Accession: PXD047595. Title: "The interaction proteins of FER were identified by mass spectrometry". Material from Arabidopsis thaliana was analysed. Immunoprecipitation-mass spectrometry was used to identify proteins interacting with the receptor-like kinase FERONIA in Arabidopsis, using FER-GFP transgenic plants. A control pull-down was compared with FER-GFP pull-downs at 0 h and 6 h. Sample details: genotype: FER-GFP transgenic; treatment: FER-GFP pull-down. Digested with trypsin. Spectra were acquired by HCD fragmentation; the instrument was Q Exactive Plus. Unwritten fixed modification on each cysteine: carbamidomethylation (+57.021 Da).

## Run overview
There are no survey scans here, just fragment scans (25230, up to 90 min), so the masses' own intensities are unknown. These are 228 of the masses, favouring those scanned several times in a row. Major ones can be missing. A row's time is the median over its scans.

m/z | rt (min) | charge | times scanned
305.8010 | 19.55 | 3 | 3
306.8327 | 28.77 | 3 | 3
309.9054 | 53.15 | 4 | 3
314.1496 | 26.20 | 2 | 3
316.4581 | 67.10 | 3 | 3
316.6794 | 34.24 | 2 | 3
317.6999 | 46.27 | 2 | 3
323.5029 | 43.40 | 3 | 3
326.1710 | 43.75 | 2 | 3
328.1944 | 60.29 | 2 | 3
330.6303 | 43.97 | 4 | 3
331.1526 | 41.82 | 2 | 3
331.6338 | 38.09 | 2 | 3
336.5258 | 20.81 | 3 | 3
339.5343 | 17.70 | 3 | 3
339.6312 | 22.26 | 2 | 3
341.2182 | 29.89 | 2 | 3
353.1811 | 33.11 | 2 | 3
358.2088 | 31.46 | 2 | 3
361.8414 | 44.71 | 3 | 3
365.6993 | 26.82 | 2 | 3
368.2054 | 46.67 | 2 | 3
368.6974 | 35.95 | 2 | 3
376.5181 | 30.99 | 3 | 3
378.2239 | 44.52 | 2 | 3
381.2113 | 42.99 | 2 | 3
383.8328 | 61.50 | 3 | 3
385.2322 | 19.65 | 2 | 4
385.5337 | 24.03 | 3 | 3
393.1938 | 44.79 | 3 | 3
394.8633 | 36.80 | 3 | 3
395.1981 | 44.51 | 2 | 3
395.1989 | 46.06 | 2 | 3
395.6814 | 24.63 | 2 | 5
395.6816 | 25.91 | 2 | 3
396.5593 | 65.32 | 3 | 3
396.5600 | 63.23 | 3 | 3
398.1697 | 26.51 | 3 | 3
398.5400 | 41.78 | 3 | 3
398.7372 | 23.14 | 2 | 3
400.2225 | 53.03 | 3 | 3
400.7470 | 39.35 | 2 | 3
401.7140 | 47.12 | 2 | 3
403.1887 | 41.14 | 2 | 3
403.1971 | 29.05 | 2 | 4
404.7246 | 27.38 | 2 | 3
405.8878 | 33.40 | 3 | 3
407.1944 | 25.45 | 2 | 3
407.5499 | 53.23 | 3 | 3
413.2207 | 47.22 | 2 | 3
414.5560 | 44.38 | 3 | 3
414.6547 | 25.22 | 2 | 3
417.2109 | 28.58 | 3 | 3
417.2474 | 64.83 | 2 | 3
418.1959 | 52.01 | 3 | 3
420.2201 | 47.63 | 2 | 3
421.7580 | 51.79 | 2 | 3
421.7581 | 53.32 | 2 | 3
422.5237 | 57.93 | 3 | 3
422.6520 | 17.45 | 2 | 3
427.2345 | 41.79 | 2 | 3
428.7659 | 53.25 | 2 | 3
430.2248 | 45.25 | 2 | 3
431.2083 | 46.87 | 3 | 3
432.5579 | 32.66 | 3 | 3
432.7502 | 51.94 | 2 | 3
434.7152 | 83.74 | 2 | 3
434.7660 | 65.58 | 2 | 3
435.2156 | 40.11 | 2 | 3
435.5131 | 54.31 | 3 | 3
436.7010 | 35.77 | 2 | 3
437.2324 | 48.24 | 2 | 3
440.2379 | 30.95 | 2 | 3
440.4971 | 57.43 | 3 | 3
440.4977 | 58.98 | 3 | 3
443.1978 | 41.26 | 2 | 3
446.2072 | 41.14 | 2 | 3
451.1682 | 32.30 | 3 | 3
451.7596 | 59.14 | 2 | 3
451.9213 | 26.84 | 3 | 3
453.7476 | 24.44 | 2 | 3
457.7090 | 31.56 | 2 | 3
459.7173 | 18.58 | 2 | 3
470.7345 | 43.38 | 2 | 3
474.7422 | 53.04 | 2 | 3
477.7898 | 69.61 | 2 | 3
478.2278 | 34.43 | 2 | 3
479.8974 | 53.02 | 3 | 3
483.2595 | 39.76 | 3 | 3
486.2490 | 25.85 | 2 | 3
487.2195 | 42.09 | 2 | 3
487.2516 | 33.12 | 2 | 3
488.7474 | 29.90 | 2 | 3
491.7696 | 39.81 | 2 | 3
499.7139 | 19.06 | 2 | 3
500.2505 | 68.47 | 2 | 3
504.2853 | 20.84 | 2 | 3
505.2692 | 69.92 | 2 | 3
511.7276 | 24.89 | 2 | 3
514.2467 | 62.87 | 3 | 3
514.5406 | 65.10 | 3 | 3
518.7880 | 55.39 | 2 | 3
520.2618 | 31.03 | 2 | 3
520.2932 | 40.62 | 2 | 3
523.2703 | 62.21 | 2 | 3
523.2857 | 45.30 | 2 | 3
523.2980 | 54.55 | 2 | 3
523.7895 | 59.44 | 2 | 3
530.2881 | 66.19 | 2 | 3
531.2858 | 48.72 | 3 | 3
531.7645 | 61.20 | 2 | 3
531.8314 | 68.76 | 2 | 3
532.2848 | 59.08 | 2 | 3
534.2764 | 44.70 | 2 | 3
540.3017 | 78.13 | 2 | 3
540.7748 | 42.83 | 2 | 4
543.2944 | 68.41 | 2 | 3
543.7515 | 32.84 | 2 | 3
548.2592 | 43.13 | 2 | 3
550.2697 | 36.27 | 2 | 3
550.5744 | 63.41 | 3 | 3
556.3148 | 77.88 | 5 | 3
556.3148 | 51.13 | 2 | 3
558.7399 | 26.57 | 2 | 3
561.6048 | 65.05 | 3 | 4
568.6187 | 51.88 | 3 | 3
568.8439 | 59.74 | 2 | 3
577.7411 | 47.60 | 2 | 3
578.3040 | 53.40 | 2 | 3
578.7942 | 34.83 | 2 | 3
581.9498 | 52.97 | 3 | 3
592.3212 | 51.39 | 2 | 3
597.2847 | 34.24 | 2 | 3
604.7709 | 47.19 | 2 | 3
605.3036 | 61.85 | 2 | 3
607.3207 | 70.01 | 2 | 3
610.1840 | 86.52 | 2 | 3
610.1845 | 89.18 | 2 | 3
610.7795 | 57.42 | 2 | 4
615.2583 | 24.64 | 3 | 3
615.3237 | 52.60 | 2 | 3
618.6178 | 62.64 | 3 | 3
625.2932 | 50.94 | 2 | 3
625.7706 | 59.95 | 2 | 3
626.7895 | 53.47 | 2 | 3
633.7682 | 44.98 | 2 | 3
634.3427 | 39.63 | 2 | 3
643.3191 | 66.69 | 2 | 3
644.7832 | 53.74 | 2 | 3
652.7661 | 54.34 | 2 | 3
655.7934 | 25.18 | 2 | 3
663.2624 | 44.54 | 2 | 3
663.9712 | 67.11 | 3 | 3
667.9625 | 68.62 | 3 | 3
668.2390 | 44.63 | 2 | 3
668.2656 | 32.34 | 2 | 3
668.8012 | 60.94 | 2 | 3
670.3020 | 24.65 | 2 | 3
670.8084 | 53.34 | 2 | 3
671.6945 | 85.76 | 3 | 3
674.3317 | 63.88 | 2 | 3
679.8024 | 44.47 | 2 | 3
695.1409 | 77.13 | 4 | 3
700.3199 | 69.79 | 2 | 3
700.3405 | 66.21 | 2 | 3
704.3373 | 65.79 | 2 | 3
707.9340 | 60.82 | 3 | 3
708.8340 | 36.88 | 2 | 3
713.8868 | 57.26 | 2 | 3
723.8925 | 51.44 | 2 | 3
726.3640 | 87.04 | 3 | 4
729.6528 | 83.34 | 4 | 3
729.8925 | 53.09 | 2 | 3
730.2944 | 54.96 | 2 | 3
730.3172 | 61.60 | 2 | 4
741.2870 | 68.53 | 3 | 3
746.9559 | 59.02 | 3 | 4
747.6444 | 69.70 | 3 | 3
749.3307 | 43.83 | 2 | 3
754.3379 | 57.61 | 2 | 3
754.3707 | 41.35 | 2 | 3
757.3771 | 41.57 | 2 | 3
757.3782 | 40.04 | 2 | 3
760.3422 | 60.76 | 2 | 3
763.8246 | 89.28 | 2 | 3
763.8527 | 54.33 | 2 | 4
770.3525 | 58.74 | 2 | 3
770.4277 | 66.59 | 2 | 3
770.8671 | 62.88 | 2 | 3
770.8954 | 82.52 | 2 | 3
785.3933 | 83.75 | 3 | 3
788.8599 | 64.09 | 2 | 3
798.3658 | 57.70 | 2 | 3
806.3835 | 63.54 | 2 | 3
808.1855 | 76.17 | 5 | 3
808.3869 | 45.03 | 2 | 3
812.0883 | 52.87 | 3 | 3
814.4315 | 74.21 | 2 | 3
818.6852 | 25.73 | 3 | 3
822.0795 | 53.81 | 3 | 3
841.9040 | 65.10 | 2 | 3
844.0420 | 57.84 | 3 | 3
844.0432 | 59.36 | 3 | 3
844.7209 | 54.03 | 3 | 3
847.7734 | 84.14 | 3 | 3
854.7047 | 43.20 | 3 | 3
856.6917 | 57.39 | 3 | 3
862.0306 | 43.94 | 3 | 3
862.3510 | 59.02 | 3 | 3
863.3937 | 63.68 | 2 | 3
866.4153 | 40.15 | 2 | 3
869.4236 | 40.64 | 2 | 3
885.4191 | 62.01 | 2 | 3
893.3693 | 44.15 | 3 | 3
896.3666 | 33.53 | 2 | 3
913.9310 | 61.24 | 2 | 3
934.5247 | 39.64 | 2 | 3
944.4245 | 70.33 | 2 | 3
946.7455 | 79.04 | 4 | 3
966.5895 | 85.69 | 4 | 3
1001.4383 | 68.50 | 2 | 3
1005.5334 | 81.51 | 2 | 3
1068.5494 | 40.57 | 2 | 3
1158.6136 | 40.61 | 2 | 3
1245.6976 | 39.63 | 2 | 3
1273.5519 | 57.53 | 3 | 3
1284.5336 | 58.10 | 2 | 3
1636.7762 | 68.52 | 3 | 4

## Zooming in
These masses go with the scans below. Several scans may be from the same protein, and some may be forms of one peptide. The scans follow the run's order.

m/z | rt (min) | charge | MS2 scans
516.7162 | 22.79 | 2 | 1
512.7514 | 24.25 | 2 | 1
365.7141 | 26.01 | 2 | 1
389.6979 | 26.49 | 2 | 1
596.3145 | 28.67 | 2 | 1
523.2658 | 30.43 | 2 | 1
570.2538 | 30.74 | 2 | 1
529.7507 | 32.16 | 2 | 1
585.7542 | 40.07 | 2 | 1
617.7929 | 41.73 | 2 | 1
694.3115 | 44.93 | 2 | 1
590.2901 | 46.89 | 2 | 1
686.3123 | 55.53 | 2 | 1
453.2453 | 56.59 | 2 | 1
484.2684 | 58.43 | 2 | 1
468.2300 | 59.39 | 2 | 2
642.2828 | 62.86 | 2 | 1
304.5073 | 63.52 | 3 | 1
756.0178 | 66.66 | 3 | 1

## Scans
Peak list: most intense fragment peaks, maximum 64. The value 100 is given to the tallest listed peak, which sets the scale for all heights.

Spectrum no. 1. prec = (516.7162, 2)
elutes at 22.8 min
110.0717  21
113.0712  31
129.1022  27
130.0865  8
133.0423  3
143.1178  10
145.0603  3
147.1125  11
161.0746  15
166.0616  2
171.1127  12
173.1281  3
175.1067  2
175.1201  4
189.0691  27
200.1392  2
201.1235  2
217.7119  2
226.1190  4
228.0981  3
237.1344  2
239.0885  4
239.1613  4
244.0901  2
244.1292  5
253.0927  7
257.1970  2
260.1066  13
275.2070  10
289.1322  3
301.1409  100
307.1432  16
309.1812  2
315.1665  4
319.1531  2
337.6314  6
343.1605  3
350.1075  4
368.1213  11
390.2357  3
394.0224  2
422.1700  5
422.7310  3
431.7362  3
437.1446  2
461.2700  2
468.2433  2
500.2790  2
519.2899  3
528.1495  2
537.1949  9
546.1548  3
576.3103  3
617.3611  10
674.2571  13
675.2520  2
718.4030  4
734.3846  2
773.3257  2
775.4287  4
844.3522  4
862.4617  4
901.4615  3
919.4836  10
Peak annotations:
| m/z | ion |
|---|---|
| 147.1125 | y_1 |
| 307.1432 | y_2 |
| 422.1700 | y_3 |
| 537.1949 | y_4 |
| 674.2571 | y_5 |
| 337.6314 | y_5++ |
| 773.3257 | y_6 |
| 844.3522 | y_7 |
| 189.0691 | b_2 |
| 260.1066 | b_3 |
| 129.1022 | y_1-H2O |
| 130.0865 | y_1-NH3 |
| 289.1322 | y_2-H2O |
| 161.0746 | a_2 |
| 368.1213 | internal HDD |
| 528.1495 | internal HDDC |
| 110.0717 | immonium H |
| 133.0423 | immonium C(cam) |
Rank 1: GMAVHDDCK
Reliability: 0.99

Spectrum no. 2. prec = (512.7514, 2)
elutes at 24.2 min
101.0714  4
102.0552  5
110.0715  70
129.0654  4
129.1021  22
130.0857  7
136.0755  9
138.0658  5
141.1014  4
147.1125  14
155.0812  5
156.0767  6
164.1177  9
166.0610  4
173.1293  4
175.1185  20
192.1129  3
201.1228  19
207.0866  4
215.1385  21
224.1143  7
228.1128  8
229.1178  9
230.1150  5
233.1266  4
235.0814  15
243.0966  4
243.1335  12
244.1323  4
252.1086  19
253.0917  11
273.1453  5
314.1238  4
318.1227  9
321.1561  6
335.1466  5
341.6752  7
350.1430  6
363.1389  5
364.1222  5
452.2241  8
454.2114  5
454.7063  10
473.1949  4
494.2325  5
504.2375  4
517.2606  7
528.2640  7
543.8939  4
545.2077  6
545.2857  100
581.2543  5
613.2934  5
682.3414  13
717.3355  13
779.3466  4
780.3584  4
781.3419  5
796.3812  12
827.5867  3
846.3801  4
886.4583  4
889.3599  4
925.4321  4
Peak annotations:
| m/z | ion |
|---|---|
| 175.1185 | y_1 |
| 335.1466 | y_2 |
| 545.2857 | y_4 |
| 273.1453 | y_4++ |
| 682.3414 | y_5 |
| 341.6752 | y_5++ |
| 796.3812 | y_6 |
| 925.4321 | y_7 |
| 229.1178 | b_2 |
| 318.1227 | y_2-NH3 |
| 528.2640 | y_4-NH3 |
| 454.2114 | y_7-H2O++ |
| 454.7063 | y_7-NH3++ |
| 201.1228 | a_2 |
| 504.2375 | precursor-NH3++ |
| 224.1143 | internal NH-CO |
| 252.1086 | internal NH |
| 102.0552 | immonium E |
| 110.0715 | immonium H |
Rank 1: VENHPLCR
Reliability: 0.99

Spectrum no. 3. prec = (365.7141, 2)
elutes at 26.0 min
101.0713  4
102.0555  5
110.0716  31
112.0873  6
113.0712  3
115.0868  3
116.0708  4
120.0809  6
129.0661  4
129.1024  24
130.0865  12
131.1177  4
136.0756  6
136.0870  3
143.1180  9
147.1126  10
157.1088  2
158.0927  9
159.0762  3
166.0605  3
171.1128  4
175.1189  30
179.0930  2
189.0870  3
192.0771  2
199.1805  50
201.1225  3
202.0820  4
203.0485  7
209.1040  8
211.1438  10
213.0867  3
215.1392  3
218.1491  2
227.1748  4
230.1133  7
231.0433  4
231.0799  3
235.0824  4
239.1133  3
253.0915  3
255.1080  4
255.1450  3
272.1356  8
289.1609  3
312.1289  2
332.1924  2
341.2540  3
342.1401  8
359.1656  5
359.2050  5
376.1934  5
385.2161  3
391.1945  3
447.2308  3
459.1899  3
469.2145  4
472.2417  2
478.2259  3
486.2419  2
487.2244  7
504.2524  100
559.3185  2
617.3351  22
Peak annotations:
| m/z | ion |
|---|---|
| 175.1189 | y_1 |
| 289.1609 | y_2 |
| 376.1934 | y_3 |
| 447.2308 | y_4 |
| 504.2524 | y_5 |
| 617.3351 | y_6 |
| 227.1748 | b_2 |
| 157.1088 | y_1-H2O |
| 158.0927 | y_1-NH3 |
| 272.1356 | y_2-NH3 |
| 359.1656 | y_3-NH3 |
| 486.2419 | y_5-H2O |
| 487.2244 | y_5-NH3 |
| 199.1805 | a_2 |
| 101.0713 | internal GA-CO |
| 129.0661 | internal GA |
| 143.1180 | internal IG-CO |
| 159.0762 | internal AS |
| 171.1128 | internal IG |
| 202.0820 | internal SN |
| 112.0873 | immonium R-NH3 |
Rank 1: IIGASNR
Reliability: 0.99

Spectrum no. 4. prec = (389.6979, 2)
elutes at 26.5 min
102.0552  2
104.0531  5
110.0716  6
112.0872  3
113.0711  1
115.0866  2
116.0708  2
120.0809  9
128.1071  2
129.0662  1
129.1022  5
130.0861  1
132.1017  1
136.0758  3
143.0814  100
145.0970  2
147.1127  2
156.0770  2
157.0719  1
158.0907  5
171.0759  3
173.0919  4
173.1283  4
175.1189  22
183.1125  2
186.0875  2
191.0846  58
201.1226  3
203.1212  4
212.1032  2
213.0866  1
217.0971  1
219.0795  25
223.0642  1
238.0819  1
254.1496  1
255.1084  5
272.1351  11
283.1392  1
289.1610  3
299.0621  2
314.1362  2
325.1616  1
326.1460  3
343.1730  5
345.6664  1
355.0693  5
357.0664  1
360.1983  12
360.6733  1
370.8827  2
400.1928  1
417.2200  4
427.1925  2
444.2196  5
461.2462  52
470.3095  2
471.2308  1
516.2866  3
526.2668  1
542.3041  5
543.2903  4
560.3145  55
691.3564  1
Peak annotations:
| m/z | ion |
|---|---|
| 175.1189 | y_1 |
| 289.1610 | y_2 |
| 360.1983 | y_3 |
| 461.2462 | y_4 |
| 560.3145 | y_5 |
| 691.3564 | y_6 |
| 219.0795 | b_2 |
| 158.0907 | y_1-NH3 |
| 272.1351 | y_2-NH3 |
| 343.1730 | y_3-NH3 |
| 444.2196 | y_4-NH3 |
| 542.3041 | y_5-H2O |
| 543.2903 | y_5-NH3 |
| 191.0846 | a_2 |
| 145.0970 | internal TA-CO |
| 173.0919 | internal TA |
| 173.1283 | internal VT-CO |
| 183.1125 | internal VT-H2O |
| 186.0875 | internal AN |
| 201.1226 | internal VT |
| 104.0531 | immonium M |
| 112.0872 | immonium R-NH3 |
Rank 1: SMVTANR
Reliability: 0.99

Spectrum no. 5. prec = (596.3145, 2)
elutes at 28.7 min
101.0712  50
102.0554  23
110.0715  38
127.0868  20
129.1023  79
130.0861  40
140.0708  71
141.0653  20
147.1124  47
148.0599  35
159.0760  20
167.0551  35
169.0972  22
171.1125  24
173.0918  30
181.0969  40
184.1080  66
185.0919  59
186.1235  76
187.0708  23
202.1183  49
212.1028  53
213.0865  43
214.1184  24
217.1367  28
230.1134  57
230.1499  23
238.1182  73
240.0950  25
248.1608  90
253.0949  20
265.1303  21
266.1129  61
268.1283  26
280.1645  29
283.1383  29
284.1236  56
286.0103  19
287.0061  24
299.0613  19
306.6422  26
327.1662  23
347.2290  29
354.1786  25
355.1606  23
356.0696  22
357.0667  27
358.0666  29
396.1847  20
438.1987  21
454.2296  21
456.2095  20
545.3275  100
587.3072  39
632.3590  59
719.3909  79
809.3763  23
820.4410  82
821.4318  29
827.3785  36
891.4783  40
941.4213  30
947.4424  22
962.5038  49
Peak annotations:
| m/z | ion |
|---|---|
| 147.1124 | y_1 |
| 248.1608 | y_2 |
| 347.2290 | y_3 |
| 545.3275 | y_5 |
| 632.3590 | y_6 |
| 719.3909 | y_7 |
| 820.4410 | y_8 |
| 891.4783 | y_9 |
| 962.5038 | y_10 |
| 230.1134 | b_2 |
| 129.1023 | y_1-H2O |
| 130.0861 | y_1-NH3 |
| 230.1499 | y_2-H2O |
| 212.1028 | b_2-H2O |
| 213.0865 | b_2-NH3 |
| 283.1383 | b_3-H2O |
| 284.1236 | b_3-NH3 |
| 354.1786 | b_4-H2O |
| 355.1606 | b_4-NH3 |
| 456.2095 | b_5-NH3 |
| 827.3785 | b_9-H2O |
| 101.0712 | a_1 |
| 202.1183 | a_2 |
| 587.3072 | precursor-H2O++ |
| 173.0918 | internal TA |
| 185.0919 | internal SP |
Rank 1: QTAATSSPTVTK
Reliability: 0.99

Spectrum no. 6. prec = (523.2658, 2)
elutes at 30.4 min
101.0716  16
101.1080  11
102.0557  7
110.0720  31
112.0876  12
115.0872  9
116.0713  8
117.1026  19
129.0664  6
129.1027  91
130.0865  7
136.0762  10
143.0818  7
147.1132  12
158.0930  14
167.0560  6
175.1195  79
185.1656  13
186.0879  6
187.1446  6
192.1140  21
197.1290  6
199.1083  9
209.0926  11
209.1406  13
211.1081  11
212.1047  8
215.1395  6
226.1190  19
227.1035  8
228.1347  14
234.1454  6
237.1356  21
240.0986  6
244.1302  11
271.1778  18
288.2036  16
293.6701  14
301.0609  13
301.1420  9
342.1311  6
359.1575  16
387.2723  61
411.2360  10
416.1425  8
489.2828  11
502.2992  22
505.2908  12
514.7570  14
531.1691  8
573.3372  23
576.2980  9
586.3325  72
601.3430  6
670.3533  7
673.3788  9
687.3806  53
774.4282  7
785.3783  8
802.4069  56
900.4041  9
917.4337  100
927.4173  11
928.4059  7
Peak annotations:
| m/z | ion |
|---|---|
| 175.1195 | y_1 |
| 288.2036 | y_2 |
| 387.2723 | y_3 |
| 502.2992 | y_4 |
| 573.3372 | y_5 |
| 687.3806 | y_6 |
| 802.4069 | y_7 |
| 917.4337 | y_8 |
| 244.1302 | b_2 |
| 359.1575 | b_3 |
| 158.0930 | y_1-NH3 |
| 271.1778 | y_2-NH3 |
| 670.3533 | y_6-NH3 |
| 785.3783 | y_7-NH3 |
| 900.4041 | y_8-NH3 |
| 226.1190 | b_2-H2O |
| 227.1035 | b_2-NH3 |
| 342.1311 | b_3-NH3 |
| 101.1080 | a_1 |
| 514.7570 | precursor-NH3++ |
| 186.0879 | internal NA |
| 416.1425 | internal DDNA |
| 112.0876 | immonium R-NH3 |
Rank 1: KDDNADVLR
Reliability: 0.99

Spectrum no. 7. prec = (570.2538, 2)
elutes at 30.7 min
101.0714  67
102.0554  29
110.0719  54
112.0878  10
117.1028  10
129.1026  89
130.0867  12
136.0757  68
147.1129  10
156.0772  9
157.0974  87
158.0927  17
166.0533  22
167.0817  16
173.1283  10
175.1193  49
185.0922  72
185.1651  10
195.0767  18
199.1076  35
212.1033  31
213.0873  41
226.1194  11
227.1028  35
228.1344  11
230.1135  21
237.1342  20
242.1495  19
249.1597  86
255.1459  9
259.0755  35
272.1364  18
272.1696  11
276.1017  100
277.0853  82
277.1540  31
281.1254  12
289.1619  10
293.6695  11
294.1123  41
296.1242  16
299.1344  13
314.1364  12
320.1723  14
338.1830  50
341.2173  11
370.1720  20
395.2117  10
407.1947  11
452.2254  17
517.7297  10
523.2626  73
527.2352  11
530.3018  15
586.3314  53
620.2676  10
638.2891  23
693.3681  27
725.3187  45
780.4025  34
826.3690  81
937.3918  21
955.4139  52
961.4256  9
Peak annotations:
| m/z | ion |
|---|---|
| 175.1193 | y_1 |
| 289.1619 | y_2 |
| 452.2254 | y_3 |
| 523.2626 | y_4 |
| 638.2891 | y_5 |
| 725.3187 | y_6 |
| 826.3690 | y_7 |
| 955.4139 | y_8 |
| 185.0922 | b_2 |
| 314.1364 | b_3 |
| 158.0927 | y_1-NH3 |
| 272.1364 | y_2-NH3 |
| 517.7297 | y_9-H2O++ |
| 167.0817 | b_2-H2O |
| 296.1242 | b_3-H2O |
| 157.0974 | a_2 |
| 102.0554 | immonium E |
| 112.0878 | immonium R-NH3 |
| 136.0757 | immonium Y |
Rank 1: SPETSDAYNR
Reliability: 0.99

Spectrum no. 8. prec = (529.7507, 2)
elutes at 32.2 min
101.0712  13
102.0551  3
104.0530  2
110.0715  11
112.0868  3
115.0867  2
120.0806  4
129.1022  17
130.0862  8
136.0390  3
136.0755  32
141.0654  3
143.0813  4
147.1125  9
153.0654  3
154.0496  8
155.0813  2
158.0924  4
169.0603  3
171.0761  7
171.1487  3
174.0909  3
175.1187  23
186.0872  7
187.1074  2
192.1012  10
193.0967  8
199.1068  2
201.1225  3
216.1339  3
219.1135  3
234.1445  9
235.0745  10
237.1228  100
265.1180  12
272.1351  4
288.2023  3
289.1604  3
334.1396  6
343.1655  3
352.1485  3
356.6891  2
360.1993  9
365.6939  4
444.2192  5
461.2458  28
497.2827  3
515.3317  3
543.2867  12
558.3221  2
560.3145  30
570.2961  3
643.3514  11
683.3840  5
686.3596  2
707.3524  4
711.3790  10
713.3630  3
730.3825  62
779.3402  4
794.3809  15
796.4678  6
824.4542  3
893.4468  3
Compared with scan 4, this peptide measures about 280.11 Da heavier. Shared peaks include scan 4's y_1, y_2, y_3, y_4 and y_5.
Peak annotations:
| m/z | ion |
|---|---|
| 175.1187 | y_1 |
| 289.1604 | y_2 |
| 360.1993 | y_3 |
| 461.2458 | y_4 |
| 560.3145 | y_5 |
| 707.3524 | y_6 |
| 794.3809 | y_7 |
| 265.1180 | b_2 |
| 352.1485 | b_3 |
| 158.0924 | y_1-NH3 |
| 272.1351 | y_2-NH3 |
| 444.2192 | y_4-NH3 |
| 543.2867 | y_5-NH3 |
| 643.3514 | y_6-CH4SO |
| 730.3825 | y_7-CH4SO |
| 893.4468 | y_8-CH4SO |
| 334.1396 | b_3-H2O |
| 237.1228 | a_2 |
| 186.0872 | internal AN |
| 201.1225 | internal VT |
| 235.0745 | internal SM[+15.9949] |
| 104.0530 | immonium M |
| 112.0868 | immonium R-NH3 |
| 136.0755 | immonium Y |
Rank 1: TYSM[+15.9949]VTANR
Reliability: 0.99

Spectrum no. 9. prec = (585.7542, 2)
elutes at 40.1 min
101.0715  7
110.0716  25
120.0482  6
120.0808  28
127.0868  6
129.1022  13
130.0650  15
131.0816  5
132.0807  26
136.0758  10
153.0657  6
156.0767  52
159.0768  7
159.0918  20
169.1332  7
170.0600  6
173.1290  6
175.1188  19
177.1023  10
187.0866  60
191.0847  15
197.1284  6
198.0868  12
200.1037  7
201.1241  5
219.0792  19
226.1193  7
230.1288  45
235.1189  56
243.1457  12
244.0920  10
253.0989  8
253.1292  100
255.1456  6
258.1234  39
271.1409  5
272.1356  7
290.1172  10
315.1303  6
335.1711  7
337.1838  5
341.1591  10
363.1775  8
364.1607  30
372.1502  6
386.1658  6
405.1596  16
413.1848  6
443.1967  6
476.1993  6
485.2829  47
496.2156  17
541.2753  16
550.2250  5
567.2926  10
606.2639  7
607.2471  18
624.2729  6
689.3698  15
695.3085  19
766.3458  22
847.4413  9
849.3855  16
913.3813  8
Peak annotations:
| m/z | ion |
|---|---|
| 156.0767 | y_1 |
| 253.1292 | y_2 |
| 496.2156 | y_4 |
| 624.2729 | y_5 |
| 695.3085 | y_6 |
| 766.3458 | y_7 |
| 913.3813 | y_8 |
| 258.1234 | b_2 |
| 405.1596 | b_3 |
| 476.1993 | b_4 |
| 235.1189 | y_2-H2O |
| 363.1775 | y_3-H2O |
| 364.1607 | y_3-NH3 |
| 606.2639 | y_5-H2O |
| 607.2471 | y_5-NH3 |
| 849.3855 | y_8-CH4SO |
| 341.1591 | b_3-CH4SO |
| 230.1288 | a_2 |
| 191.0847 | internal M[+15.9949]A-CO |
| 200.1037 | internal AQ |
| 219.0792 | internal M[+15.9949]A |
| 226.1193 | internal QP |
| 244.0920 | internal QD |
| 271.1409 | internal AAQ |
| 290.1172 | internal M[+15.9949]AA |
| 315.1303 | internal AQD |
| 372.1502 | internal QDQ |
| 386.1658 | internal AAQD |
| 101.0715 | immonium Q |
| 110.0716 | immonium H |
| 159.0918 | immonium W |
Rank 1: AWM[+15.9949]AAQDQPH
Reliability: 0.99

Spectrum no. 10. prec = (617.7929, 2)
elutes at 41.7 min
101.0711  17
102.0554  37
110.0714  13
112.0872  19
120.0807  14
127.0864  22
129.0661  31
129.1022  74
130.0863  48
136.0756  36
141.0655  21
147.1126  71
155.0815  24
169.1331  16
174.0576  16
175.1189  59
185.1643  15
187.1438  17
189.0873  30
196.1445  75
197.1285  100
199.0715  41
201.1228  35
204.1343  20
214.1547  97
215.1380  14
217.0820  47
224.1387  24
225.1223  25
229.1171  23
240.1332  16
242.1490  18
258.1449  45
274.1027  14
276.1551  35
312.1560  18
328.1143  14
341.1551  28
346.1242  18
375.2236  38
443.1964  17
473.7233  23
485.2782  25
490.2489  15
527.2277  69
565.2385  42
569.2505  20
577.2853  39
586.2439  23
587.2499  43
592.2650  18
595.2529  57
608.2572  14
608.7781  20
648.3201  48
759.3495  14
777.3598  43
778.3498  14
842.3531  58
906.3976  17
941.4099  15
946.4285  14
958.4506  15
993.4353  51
Peak annotations:
| m/z | ion |
|---|---|
| 147.1126 | y_1 |
| 276.1551 | y_2 |
| 375.2236 | y_3 |
| 490.2489 | y_4 |
| 577.2853 | y_5 |
| 648.3201 | y_6 |
| 777.3598 | y_7 |
| 906.3976 | y_8 |
| 993.4353 | y_9 |
| 242.1490 | b_2 |
| 129.1022 | y_1-H2O |
| 130.0863 | y_1-NH3 |
| 258.1449 | y_2-H2O |
| 759.3495 | y_7-H2O |
| 224.1387 | b_2-H2O |
| 225.1223 | b_2-NH3 |
| 312.1560 | b_3-NH3 |
| 569.2505 | b_5-H2O |
| 842.3531 | b_8-H2O |
| 941.4099 | b_9-H2O |
| 101.0711 | a_1 |
| 214.1547 | a_2 |
| 274.1027 | internal ASD |
| 328.1143 | internal SEE-H2O |
| 346.1242 | internal SEE |
| 102.0554 | immonium E |
Rank 1: QLSEEASDVEK
Reliability: 0.99

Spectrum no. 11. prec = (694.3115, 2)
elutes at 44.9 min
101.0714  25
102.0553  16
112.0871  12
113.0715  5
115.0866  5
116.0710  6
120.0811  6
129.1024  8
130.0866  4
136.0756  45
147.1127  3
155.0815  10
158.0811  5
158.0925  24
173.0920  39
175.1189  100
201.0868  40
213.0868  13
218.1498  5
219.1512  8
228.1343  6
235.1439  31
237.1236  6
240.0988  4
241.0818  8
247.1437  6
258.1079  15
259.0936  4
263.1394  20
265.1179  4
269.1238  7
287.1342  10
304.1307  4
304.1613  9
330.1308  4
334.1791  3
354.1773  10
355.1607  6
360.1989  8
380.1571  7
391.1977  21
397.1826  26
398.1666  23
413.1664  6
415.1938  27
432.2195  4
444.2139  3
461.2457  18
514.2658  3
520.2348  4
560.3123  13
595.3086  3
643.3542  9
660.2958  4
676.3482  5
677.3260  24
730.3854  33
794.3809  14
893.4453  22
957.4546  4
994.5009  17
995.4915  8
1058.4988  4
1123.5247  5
Against scan 8, the neutral mass is about 329.12 Da heavier. Shared peaks include that scan's y_1, y_3, y_4, y_5 and y_7.
Peak annotations:
| m/z | ion |
|---|---|
| 175.1189 | y_1 |
| 360.1989 | y_3 |
| 461.2457 | y_4 |
| 560.3123 | y_5 |
| 354.1773 | y_6++ |
| 794.3809 | y_7 |
| 957.4546 | y_8 |
| 1058.4988 | y_9 |
| 201.0868 | b_2 |
| 330.1308 | b_3 |
| 158.0925 | y_1-NH3 |
| 444.2139 | y_4-NH3 |
| 643.3542 | y_6-CH4SO |
| 730.3854 | y_7-CH4SO |
| 893.4453 | y_8-CH4SO |
| 994.5009 | y_9-CH4SO |
| 413.1664 | b_4-H2O |
| 173.0920 | a_2 |
| 269.1238 | internal TAN-H2O |
| 287.1342 | internal TAN |
| 102.0553 | immonium E |
| 112.0871 | immonium R-NH3 |
| 136.0756 | immonium Y |
Rank 1: AEETYSM[+15.9949]VTANR
Reliability: 0.99

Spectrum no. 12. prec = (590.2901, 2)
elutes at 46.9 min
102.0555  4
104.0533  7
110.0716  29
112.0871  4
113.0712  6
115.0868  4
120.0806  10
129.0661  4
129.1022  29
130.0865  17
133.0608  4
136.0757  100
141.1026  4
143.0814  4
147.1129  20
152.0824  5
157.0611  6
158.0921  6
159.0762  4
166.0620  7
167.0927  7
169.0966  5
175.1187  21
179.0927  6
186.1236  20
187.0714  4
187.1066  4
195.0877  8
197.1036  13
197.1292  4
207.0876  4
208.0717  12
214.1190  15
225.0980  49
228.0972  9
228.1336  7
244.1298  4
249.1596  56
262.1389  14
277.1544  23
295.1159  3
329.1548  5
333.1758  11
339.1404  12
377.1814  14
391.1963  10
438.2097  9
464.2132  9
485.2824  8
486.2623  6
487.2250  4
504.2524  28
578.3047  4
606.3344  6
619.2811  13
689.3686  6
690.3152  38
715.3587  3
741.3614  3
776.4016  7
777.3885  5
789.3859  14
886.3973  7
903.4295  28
Peak annotations:
| m/z | ion |
|---|---|
| 175.1187 | y_1 |
| 504.2524 | y_5 |
| 619.2811 | y_6 |
| 690.3152 | y_7 |
| 789.3859 | y_8 |
| 903.4295 | y_9 |
| 277.1544 | b_2 |
| 391.1963 | b_3 |
| 158.0921 | y_1-NH3 |
| 487.2250 | y_5-NH3 |
| 886.3973 | y_9-NH3 |
| 249.1596 | a_2 |
| 129.0661 | internal GA |
| 159.0762 | internal AD-CO |
| 186.1236 | internal NV-CO |
| 187.0714 | internal AD |
| 214.1190 | internal NV |
| 228.1336 | internal LN |
| 112.0871 | immonium R-NH3 |
| 136.0757 | immonium Y |
Rank 1: YLNVADNSGAR
Reliability: 0.99

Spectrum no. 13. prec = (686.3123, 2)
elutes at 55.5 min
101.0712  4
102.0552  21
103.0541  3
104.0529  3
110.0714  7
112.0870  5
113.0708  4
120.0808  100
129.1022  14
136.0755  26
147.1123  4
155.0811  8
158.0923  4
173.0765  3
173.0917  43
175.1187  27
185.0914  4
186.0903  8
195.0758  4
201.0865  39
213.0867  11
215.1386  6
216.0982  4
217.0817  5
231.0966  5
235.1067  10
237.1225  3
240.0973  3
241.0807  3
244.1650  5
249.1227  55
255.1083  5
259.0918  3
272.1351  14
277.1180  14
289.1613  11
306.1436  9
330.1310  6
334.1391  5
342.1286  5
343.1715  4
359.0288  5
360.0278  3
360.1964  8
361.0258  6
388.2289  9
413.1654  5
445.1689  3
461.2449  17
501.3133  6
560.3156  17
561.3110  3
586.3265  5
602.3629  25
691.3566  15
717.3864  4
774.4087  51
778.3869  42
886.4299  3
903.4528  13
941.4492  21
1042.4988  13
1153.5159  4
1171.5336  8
Against scan 11, this peptide measures about 16.00 Da lighter. Recurring here: scan 11's b_2, b_3, y_1, y_3, y_4 and y_5. Shifted by that mass: that scan's y_7 to 778.3869, y_8 to 941.4492, y_9 to 1042.4988.
Peak annotations:
| m/z | ion |
|---|---|
| 175.1187 | y_1 |
| 289.1613 | y_2 |
| 360.1964 | y_3 |
| 461.2449 | y_4 |
| 560.3156 | y_5 |
| 691.3566 | y_6 |
| 778.3869 | y_7 |
| 941.4492 | y_8 |
| 1042.4988 | y_9 |
| 1171.5336 | y_10 |
| 201.0865 | b_2 |
| 330.1310 | b_3 |
| 158.0923 | y_1-NH3 |
| 272.1351 | y_2-NH3 |
| 343.1715 | y_3-NH3 |
| 1153.5159 | y_10-H2O |
| 413.1654 | b_4-H2O |
| 173.0917 | a_2 |
| 213.0867 | internal ET-H2O |
| 231.0966 | internal ET |
| 241.0807 | internal EE-H2O |
| 259.0918 | internal EE |
| 102.0552 | immonium E |
| 104.0529 | immonium M |
| 112.0870 | immonium R-NH3 |
| 136.0755 | immonium Y |
Rank 1: AEETYSMVTANR
Reliability: 0.99

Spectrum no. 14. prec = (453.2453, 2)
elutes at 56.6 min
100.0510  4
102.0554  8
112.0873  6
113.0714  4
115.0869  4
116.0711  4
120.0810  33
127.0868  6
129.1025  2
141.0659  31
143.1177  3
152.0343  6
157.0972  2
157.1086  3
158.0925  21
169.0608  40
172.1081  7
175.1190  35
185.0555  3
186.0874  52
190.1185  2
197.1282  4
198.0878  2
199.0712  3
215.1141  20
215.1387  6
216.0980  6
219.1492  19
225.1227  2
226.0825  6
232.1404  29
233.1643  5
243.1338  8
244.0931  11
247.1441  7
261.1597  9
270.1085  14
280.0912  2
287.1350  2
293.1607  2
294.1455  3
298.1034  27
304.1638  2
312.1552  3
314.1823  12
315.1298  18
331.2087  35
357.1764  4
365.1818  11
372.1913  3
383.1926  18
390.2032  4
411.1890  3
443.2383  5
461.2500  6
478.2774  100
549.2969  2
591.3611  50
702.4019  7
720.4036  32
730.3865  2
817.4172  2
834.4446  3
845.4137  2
Peak annotations:
| m/z | ion |
|---|---|
| 175.1190 | y_1 |
| 232.1404 | y_2 |
| 331.2087 | y_3 |
| 478.2774 | y_4 |
| 591.3611 | y_5 |
| 720.4036 | y_6 |
| 834.4446 | y_7 |
| 186.0874 | b_2 |
| 315.1298 | b_3 |
| 157.1086 | y_1-H2O |
| 215.1141 | y_2-NH3 |
| 314.1823 | y_3-NH3 |
| 461.2500 | y_4-NH3 |
| 817.4172 | y_7-NH3 |
| 169.0608 | b_2-NH3 |
| 298.1034 | b_3-NH3 |
| 411.1890 | b_4-NH3 |
| 158.0925 | a_2 |
| 287.1350 | a_3 |
| 129.1025 | internal VG-CO |
| 157.0972 | internal VG |
| 215.1387 | internal EL-CO |
| 216.0980 | internal NE-CO |
| 219.1492 | internal FV-CO |
| 225.1227 | internal EL-H2O |
| 226.0825 | internal NE-H2O |
| 233.1643 | internal LF-CO |
| 243.1338 | internal EL |
| 244.0931 | internal NE |
| 247.1441 | internal FV |
| 261.1597 | internal LF |
| 304.1638 | internal FVG |
| 357.1764 | internal NEL |
| 372.1913 | internal ELF-H2O |
| 390.2032 | internal ELF |
| 102.0554 | immonium E |
| 112.0873 | immonium R-NH3 |
| 120.0810 | immonium F |
Rank 1: ANELFVGR
Reliability: 0.99

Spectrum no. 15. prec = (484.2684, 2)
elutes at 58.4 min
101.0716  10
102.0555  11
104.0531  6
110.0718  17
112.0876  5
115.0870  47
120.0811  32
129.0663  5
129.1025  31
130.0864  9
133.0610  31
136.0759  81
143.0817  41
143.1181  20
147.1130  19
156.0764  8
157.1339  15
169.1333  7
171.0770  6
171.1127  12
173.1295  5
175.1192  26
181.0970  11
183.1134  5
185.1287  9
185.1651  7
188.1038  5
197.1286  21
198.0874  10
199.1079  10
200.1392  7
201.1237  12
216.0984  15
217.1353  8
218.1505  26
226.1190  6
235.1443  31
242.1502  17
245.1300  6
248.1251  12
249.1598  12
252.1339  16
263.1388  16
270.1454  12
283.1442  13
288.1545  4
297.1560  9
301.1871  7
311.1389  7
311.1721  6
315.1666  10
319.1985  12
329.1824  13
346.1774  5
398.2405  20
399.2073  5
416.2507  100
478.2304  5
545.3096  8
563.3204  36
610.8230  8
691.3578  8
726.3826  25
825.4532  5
Peak annotations:
| m/z | ion |
|---|---|
| 147.1130 | y_1 |
| 218.1505 | y_2 |
| 319.1985 | y_3 |
| 416.2507 | y_4 |
| 563.3204 | y_5 |
| 726.3826 | y_6 |
| 825.4532 | y_7 |
| 143.0817 | b_2 |
| 242.1502 | b_3 |
| 129.1025 | y_1-H2O |
| 130.0864 | y_1-NH3 |
| 200.1392 | y_2-H2O |
| 201.1237 | y_2-NH3 |
| 301.1871 | y_3-H2O |
| 398.2405 | y_4-H2O |
| 545.3096 | y_5-H2O |
| 115.0870 | a_2 |
| 143.1181 | internal AV-CO |
| 171.1127 | internal AV |
| 181.0970 | internal PT-H2O |
| 199.1079 | internal PT |
| 217.1353 | internal FP-CO |
| 235.1443 | internal VY-CO |
| 245.1300 | internal FP |
| 252.1339 | internal PTA-H2O |
| 263.1388 | internal VY |
| 270.1454 | internal PTA |
| 283.1442 | internal YF-CO |
| 311.1389 | internal YF |
| 346.1774 | internal FPT |
| 120.0811 | immonium F |
| 136.0759 | immonium Y |
Rank 1: AAVYFPTAK
Reliability: 0.99

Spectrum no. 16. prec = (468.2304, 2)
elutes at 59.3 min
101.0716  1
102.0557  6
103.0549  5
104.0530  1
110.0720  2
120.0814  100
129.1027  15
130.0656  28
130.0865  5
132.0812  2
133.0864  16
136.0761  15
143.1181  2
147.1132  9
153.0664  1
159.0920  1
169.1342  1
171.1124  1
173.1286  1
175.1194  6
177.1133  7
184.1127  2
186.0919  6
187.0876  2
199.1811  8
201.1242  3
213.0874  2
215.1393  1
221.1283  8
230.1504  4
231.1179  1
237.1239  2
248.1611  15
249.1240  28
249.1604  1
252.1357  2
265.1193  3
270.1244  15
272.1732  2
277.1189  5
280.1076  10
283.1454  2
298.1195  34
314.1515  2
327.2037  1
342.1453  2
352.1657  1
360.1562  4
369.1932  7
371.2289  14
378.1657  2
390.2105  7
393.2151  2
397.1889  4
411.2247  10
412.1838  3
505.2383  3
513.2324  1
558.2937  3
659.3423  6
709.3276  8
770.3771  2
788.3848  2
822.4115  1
Peak annotations:
| m/z | ion |
|---|---|
| 147.1132 | y_1 |
| 248.1611 | y_2 |
| 411.2247 | y_3 |
| 558.2937 | y_4 |
| 659.3423 | y_5 |
| 788.3848 | y_6 |
| 277.1189 | b_2 |
| 378.1657 | b_3 |
| 129.1027 | y_1-H2O |
| 130.0865 | y_1-NH3 |
| 230.1504 | y_2-H2O |
| 393.2151 | y_3-H2O |
| 770.3771 | y_6-H2O |
| 360.1562 | b_3-H2O |
| 249.1240 | a_2 |
| 237.1239 | internal YT-CO |
| 265.1193 | internal YT |
| 513.2324 | internal TFYT |
| 102.0557 | immonium E |
| 120.0814 | immonium F |
| 136.0761 | immonium Y |
Rank 1: FETFYTK
Reliability: 0.99

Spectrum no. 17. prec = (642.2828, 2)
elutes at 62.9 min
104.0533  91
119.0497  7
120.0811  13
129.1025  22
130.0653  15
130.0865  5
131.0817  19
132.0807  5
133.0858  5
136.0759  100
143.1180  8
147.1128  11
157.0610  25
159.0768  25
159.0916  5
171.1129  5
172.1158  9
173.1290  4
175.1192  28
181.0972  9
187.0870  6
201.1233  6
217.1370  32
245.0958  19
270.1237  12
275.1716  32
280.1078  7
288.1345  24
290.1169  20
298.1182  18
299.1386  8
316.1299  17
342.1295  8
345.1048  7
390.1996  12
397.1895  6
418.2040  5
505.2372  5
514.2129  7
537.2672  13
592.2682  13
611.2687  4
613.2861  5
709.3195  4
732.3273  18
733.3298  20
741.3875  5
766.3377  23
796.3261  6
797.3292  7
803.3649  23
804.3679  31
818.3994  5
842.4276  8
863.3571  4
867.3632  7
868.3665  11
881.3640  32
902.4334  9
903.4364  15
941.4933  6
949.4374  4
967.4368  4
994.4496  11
Peak annotations:
| m/z | ion |
|---|---|
| 147.1128 | y_1 |
| 275.1716 | y_3 |
| 390.1996 | y_4 |
| 537.2672 | y_5 |
| 709.3195 | y_7 |
| 766.3377 | y_8 |
| 881.3640 | y_9 |
| 994.4496 | y_10 |
| 159.0768 | b_2 |
| 290.1169 | b_3 |
| 129.1025 | y_1-H2O |
| 130.0865 | y_1-NH3 |
| 201.1233 | y_2-NH3 |
| 863.3571 | y_9-H2O |
| 131.0817 | a_2 |
| 345.1048 | internal DGGD |
| 104.0533 | immonium M |
| 120.0811 | immonium F |
Rank 1: SAMIDGGDFDGAK
Reliability: 0.99

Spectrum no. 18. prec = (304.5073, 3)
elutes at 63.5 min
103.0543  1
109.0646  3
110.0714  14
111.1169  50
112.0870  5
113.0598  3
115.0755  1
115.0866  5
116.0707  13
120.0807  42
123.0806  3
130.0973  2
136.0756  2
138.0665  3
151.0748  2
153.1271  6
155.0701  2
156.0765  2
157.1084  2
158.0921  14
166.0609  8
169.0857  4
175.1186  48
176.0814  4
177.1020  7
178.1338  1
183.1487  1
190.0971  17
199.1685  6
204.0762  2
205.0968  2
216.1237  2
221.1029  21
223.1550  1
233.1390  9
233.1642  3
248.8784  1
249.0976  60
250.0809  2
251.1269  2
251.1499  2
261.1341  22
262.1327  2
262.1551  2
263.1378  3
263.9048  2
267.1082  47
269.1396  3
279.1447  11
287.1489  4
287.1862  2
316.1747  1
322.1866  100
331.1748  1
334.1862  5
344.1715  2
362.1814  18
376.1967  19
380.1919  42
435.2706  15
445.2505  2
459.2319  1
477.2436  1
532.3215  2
Peak annotations:
| m/z | ion |
|---|---|
| 175.1186 | y_1 |
| 322.1866 | y_2 |
| 435.2706 | y_3 |
| 532.3215 | y_4 |
| 267.1082 | b_2 |
| 380.1919 | b_3 |
| 477.2436 | b_4 |
| 157.1084 | y_1-H2O |
| 158.0921 | y_1-NH3 |
| 249.0976 | b_2-H2O |
| 362.1814 | b_3-H2O |
| 459.2319 | b_4-H2O |
| 223.1550 | internal HI-CO |
| 251.1499 | internal HI |
| 110.0714 | immonium H |
| 112.0870 | immonium R-NH3 |
| 120.0807 | immonium F |
Rank 1: EHIPLFR
Reliability: 0.98

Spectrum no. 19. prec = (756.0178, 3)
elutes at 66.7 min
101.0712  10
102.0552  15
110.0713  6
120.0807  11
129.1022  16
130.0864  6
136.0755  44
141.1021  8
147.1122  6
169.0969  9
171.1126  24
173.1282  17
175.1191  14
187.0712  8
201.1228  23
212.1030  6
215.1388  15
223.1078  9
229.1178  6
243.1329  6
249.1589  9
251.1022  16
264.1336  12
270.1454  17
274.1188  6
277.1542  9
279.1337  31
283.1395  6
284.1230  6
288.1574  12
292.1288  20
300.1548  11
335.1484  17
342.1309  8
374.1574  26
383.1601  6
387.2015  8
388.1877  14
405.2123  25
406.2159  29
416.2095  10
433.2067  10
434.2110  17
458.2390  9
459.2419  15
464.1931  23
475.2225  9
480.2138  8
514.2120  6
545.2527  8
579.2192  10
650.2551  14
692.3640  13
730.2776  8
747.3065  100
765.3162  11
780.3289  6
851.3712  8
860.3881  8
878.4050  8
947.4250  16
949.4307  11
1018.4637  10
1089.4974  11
Peak annotations:
| m/z | ion |
|---|---|
| 175.1191 | y_1 |
| 335.1484 | y_2 |
| 464.1931 | y_3 |
| 579.2192 | y_4 |
| 650.2551 | y_5 |
| 747.3065 | y_6 |
| 374.1574 | y_6++ |
| 860.3881 | y_7 |
| 947.4250 | y_8 |
| 1018.4637 | y_9 |
| 1089.4974 | y_10 |
| 545.2527 | y_10++ |
| 171.1126 | b_2 |
| 300.1548 | b_3 |
| 949.4307 | b_9 |
| 475.2225 | b_9++ |
| 730.2776 | y_6-NH3 |
| 283.1395 | internal PGQ |
| 284.1230 | internal GEP |
| 101.0712 | immonium Q |
| 102.0552 | immonium E |
| 110.0713 | immonium H |
Rank 1: IGEPGQTHEDLAASLPADECR
Reliability: 0.99

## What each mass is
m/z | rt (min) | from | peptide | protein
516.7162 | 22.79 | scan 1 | GMAVHDDCK | ADF3 (or a close relative)
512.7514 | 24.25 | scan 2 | VENHPLCR | TOC159
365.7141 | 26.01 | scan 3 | IIGASNR | rpl14 (or a close relative)
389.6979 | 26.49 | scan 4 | SMVTANR | psbD
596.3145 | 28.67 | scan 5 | QTAATSSPTVTK | PORB
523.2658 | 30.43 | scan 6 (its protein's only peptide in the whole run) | KDDNADVLR | ADK2 (rests on one peptide)
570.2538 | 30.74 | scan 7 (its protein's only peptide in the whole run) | SPETSDAYNR | MRL1 (rests on one peptide)
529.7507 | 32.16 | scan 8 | TYSM[+15.9949]VTANR | psbD
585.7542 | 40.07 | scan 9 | AWM[+15.9949]AAQDQPH | psbD
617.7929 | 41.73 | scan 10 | QLSEEASDVEK | PORB
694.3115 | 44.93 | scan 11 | AEETYSM[+15.9949]VTANR | psbD
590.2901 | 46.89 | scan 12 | YLNVADNSGAR | rpl14
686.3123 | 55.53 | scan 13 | AEETYSMVTANR | psbD
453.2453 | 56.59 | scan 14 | ANELFVGR | PSBS
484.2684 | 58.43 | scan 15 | AAVYFPTAK | PORB
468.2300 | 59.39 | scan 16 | FETFYTK | psbD
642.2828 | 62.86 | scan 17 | SAMIDGGDFDGAK | PORB
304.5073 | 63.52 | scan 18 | EHIPLFR | PORB (or a close relative)
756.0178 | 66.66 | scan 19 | IGEPGQTHEDLAASLPADECR | ADF3

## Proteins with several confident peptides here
- Scans 1 and 19: 2 peptides of Actin-depolymerizing factor 3 (ADF3, Q9ZSK4). These scans cover residues 7-15 and 46-66 of its 139 residues. 1 of the peptides could also come from a close relative.
- Scans 3 and 12: 2 peptides of Large ribosomal subunit protein uL14c (rpl14, P56792). These scans cover residues 7-17 and 24-30 of its 122 residues. 1 of the peptides could also come from a close relative.
- Scans 4, 8, 9, 11, 13 and 16: 5 peptides of Photosystem II D2 protein (psbD, P56761). These scans cover residues 241-252, 312-318 and 328-337 of its 353 residues.
- Scans 5, 10, 15, 17 and 18: 5 peptides of Protochlorophyllide reductase B, chloroplastic (PORB, P21218). These scans cover residues 67-78, 174-182, 262-274, 318-324 and 376-386 of its 401 residues. 1 of the peptides could also come from a close relative.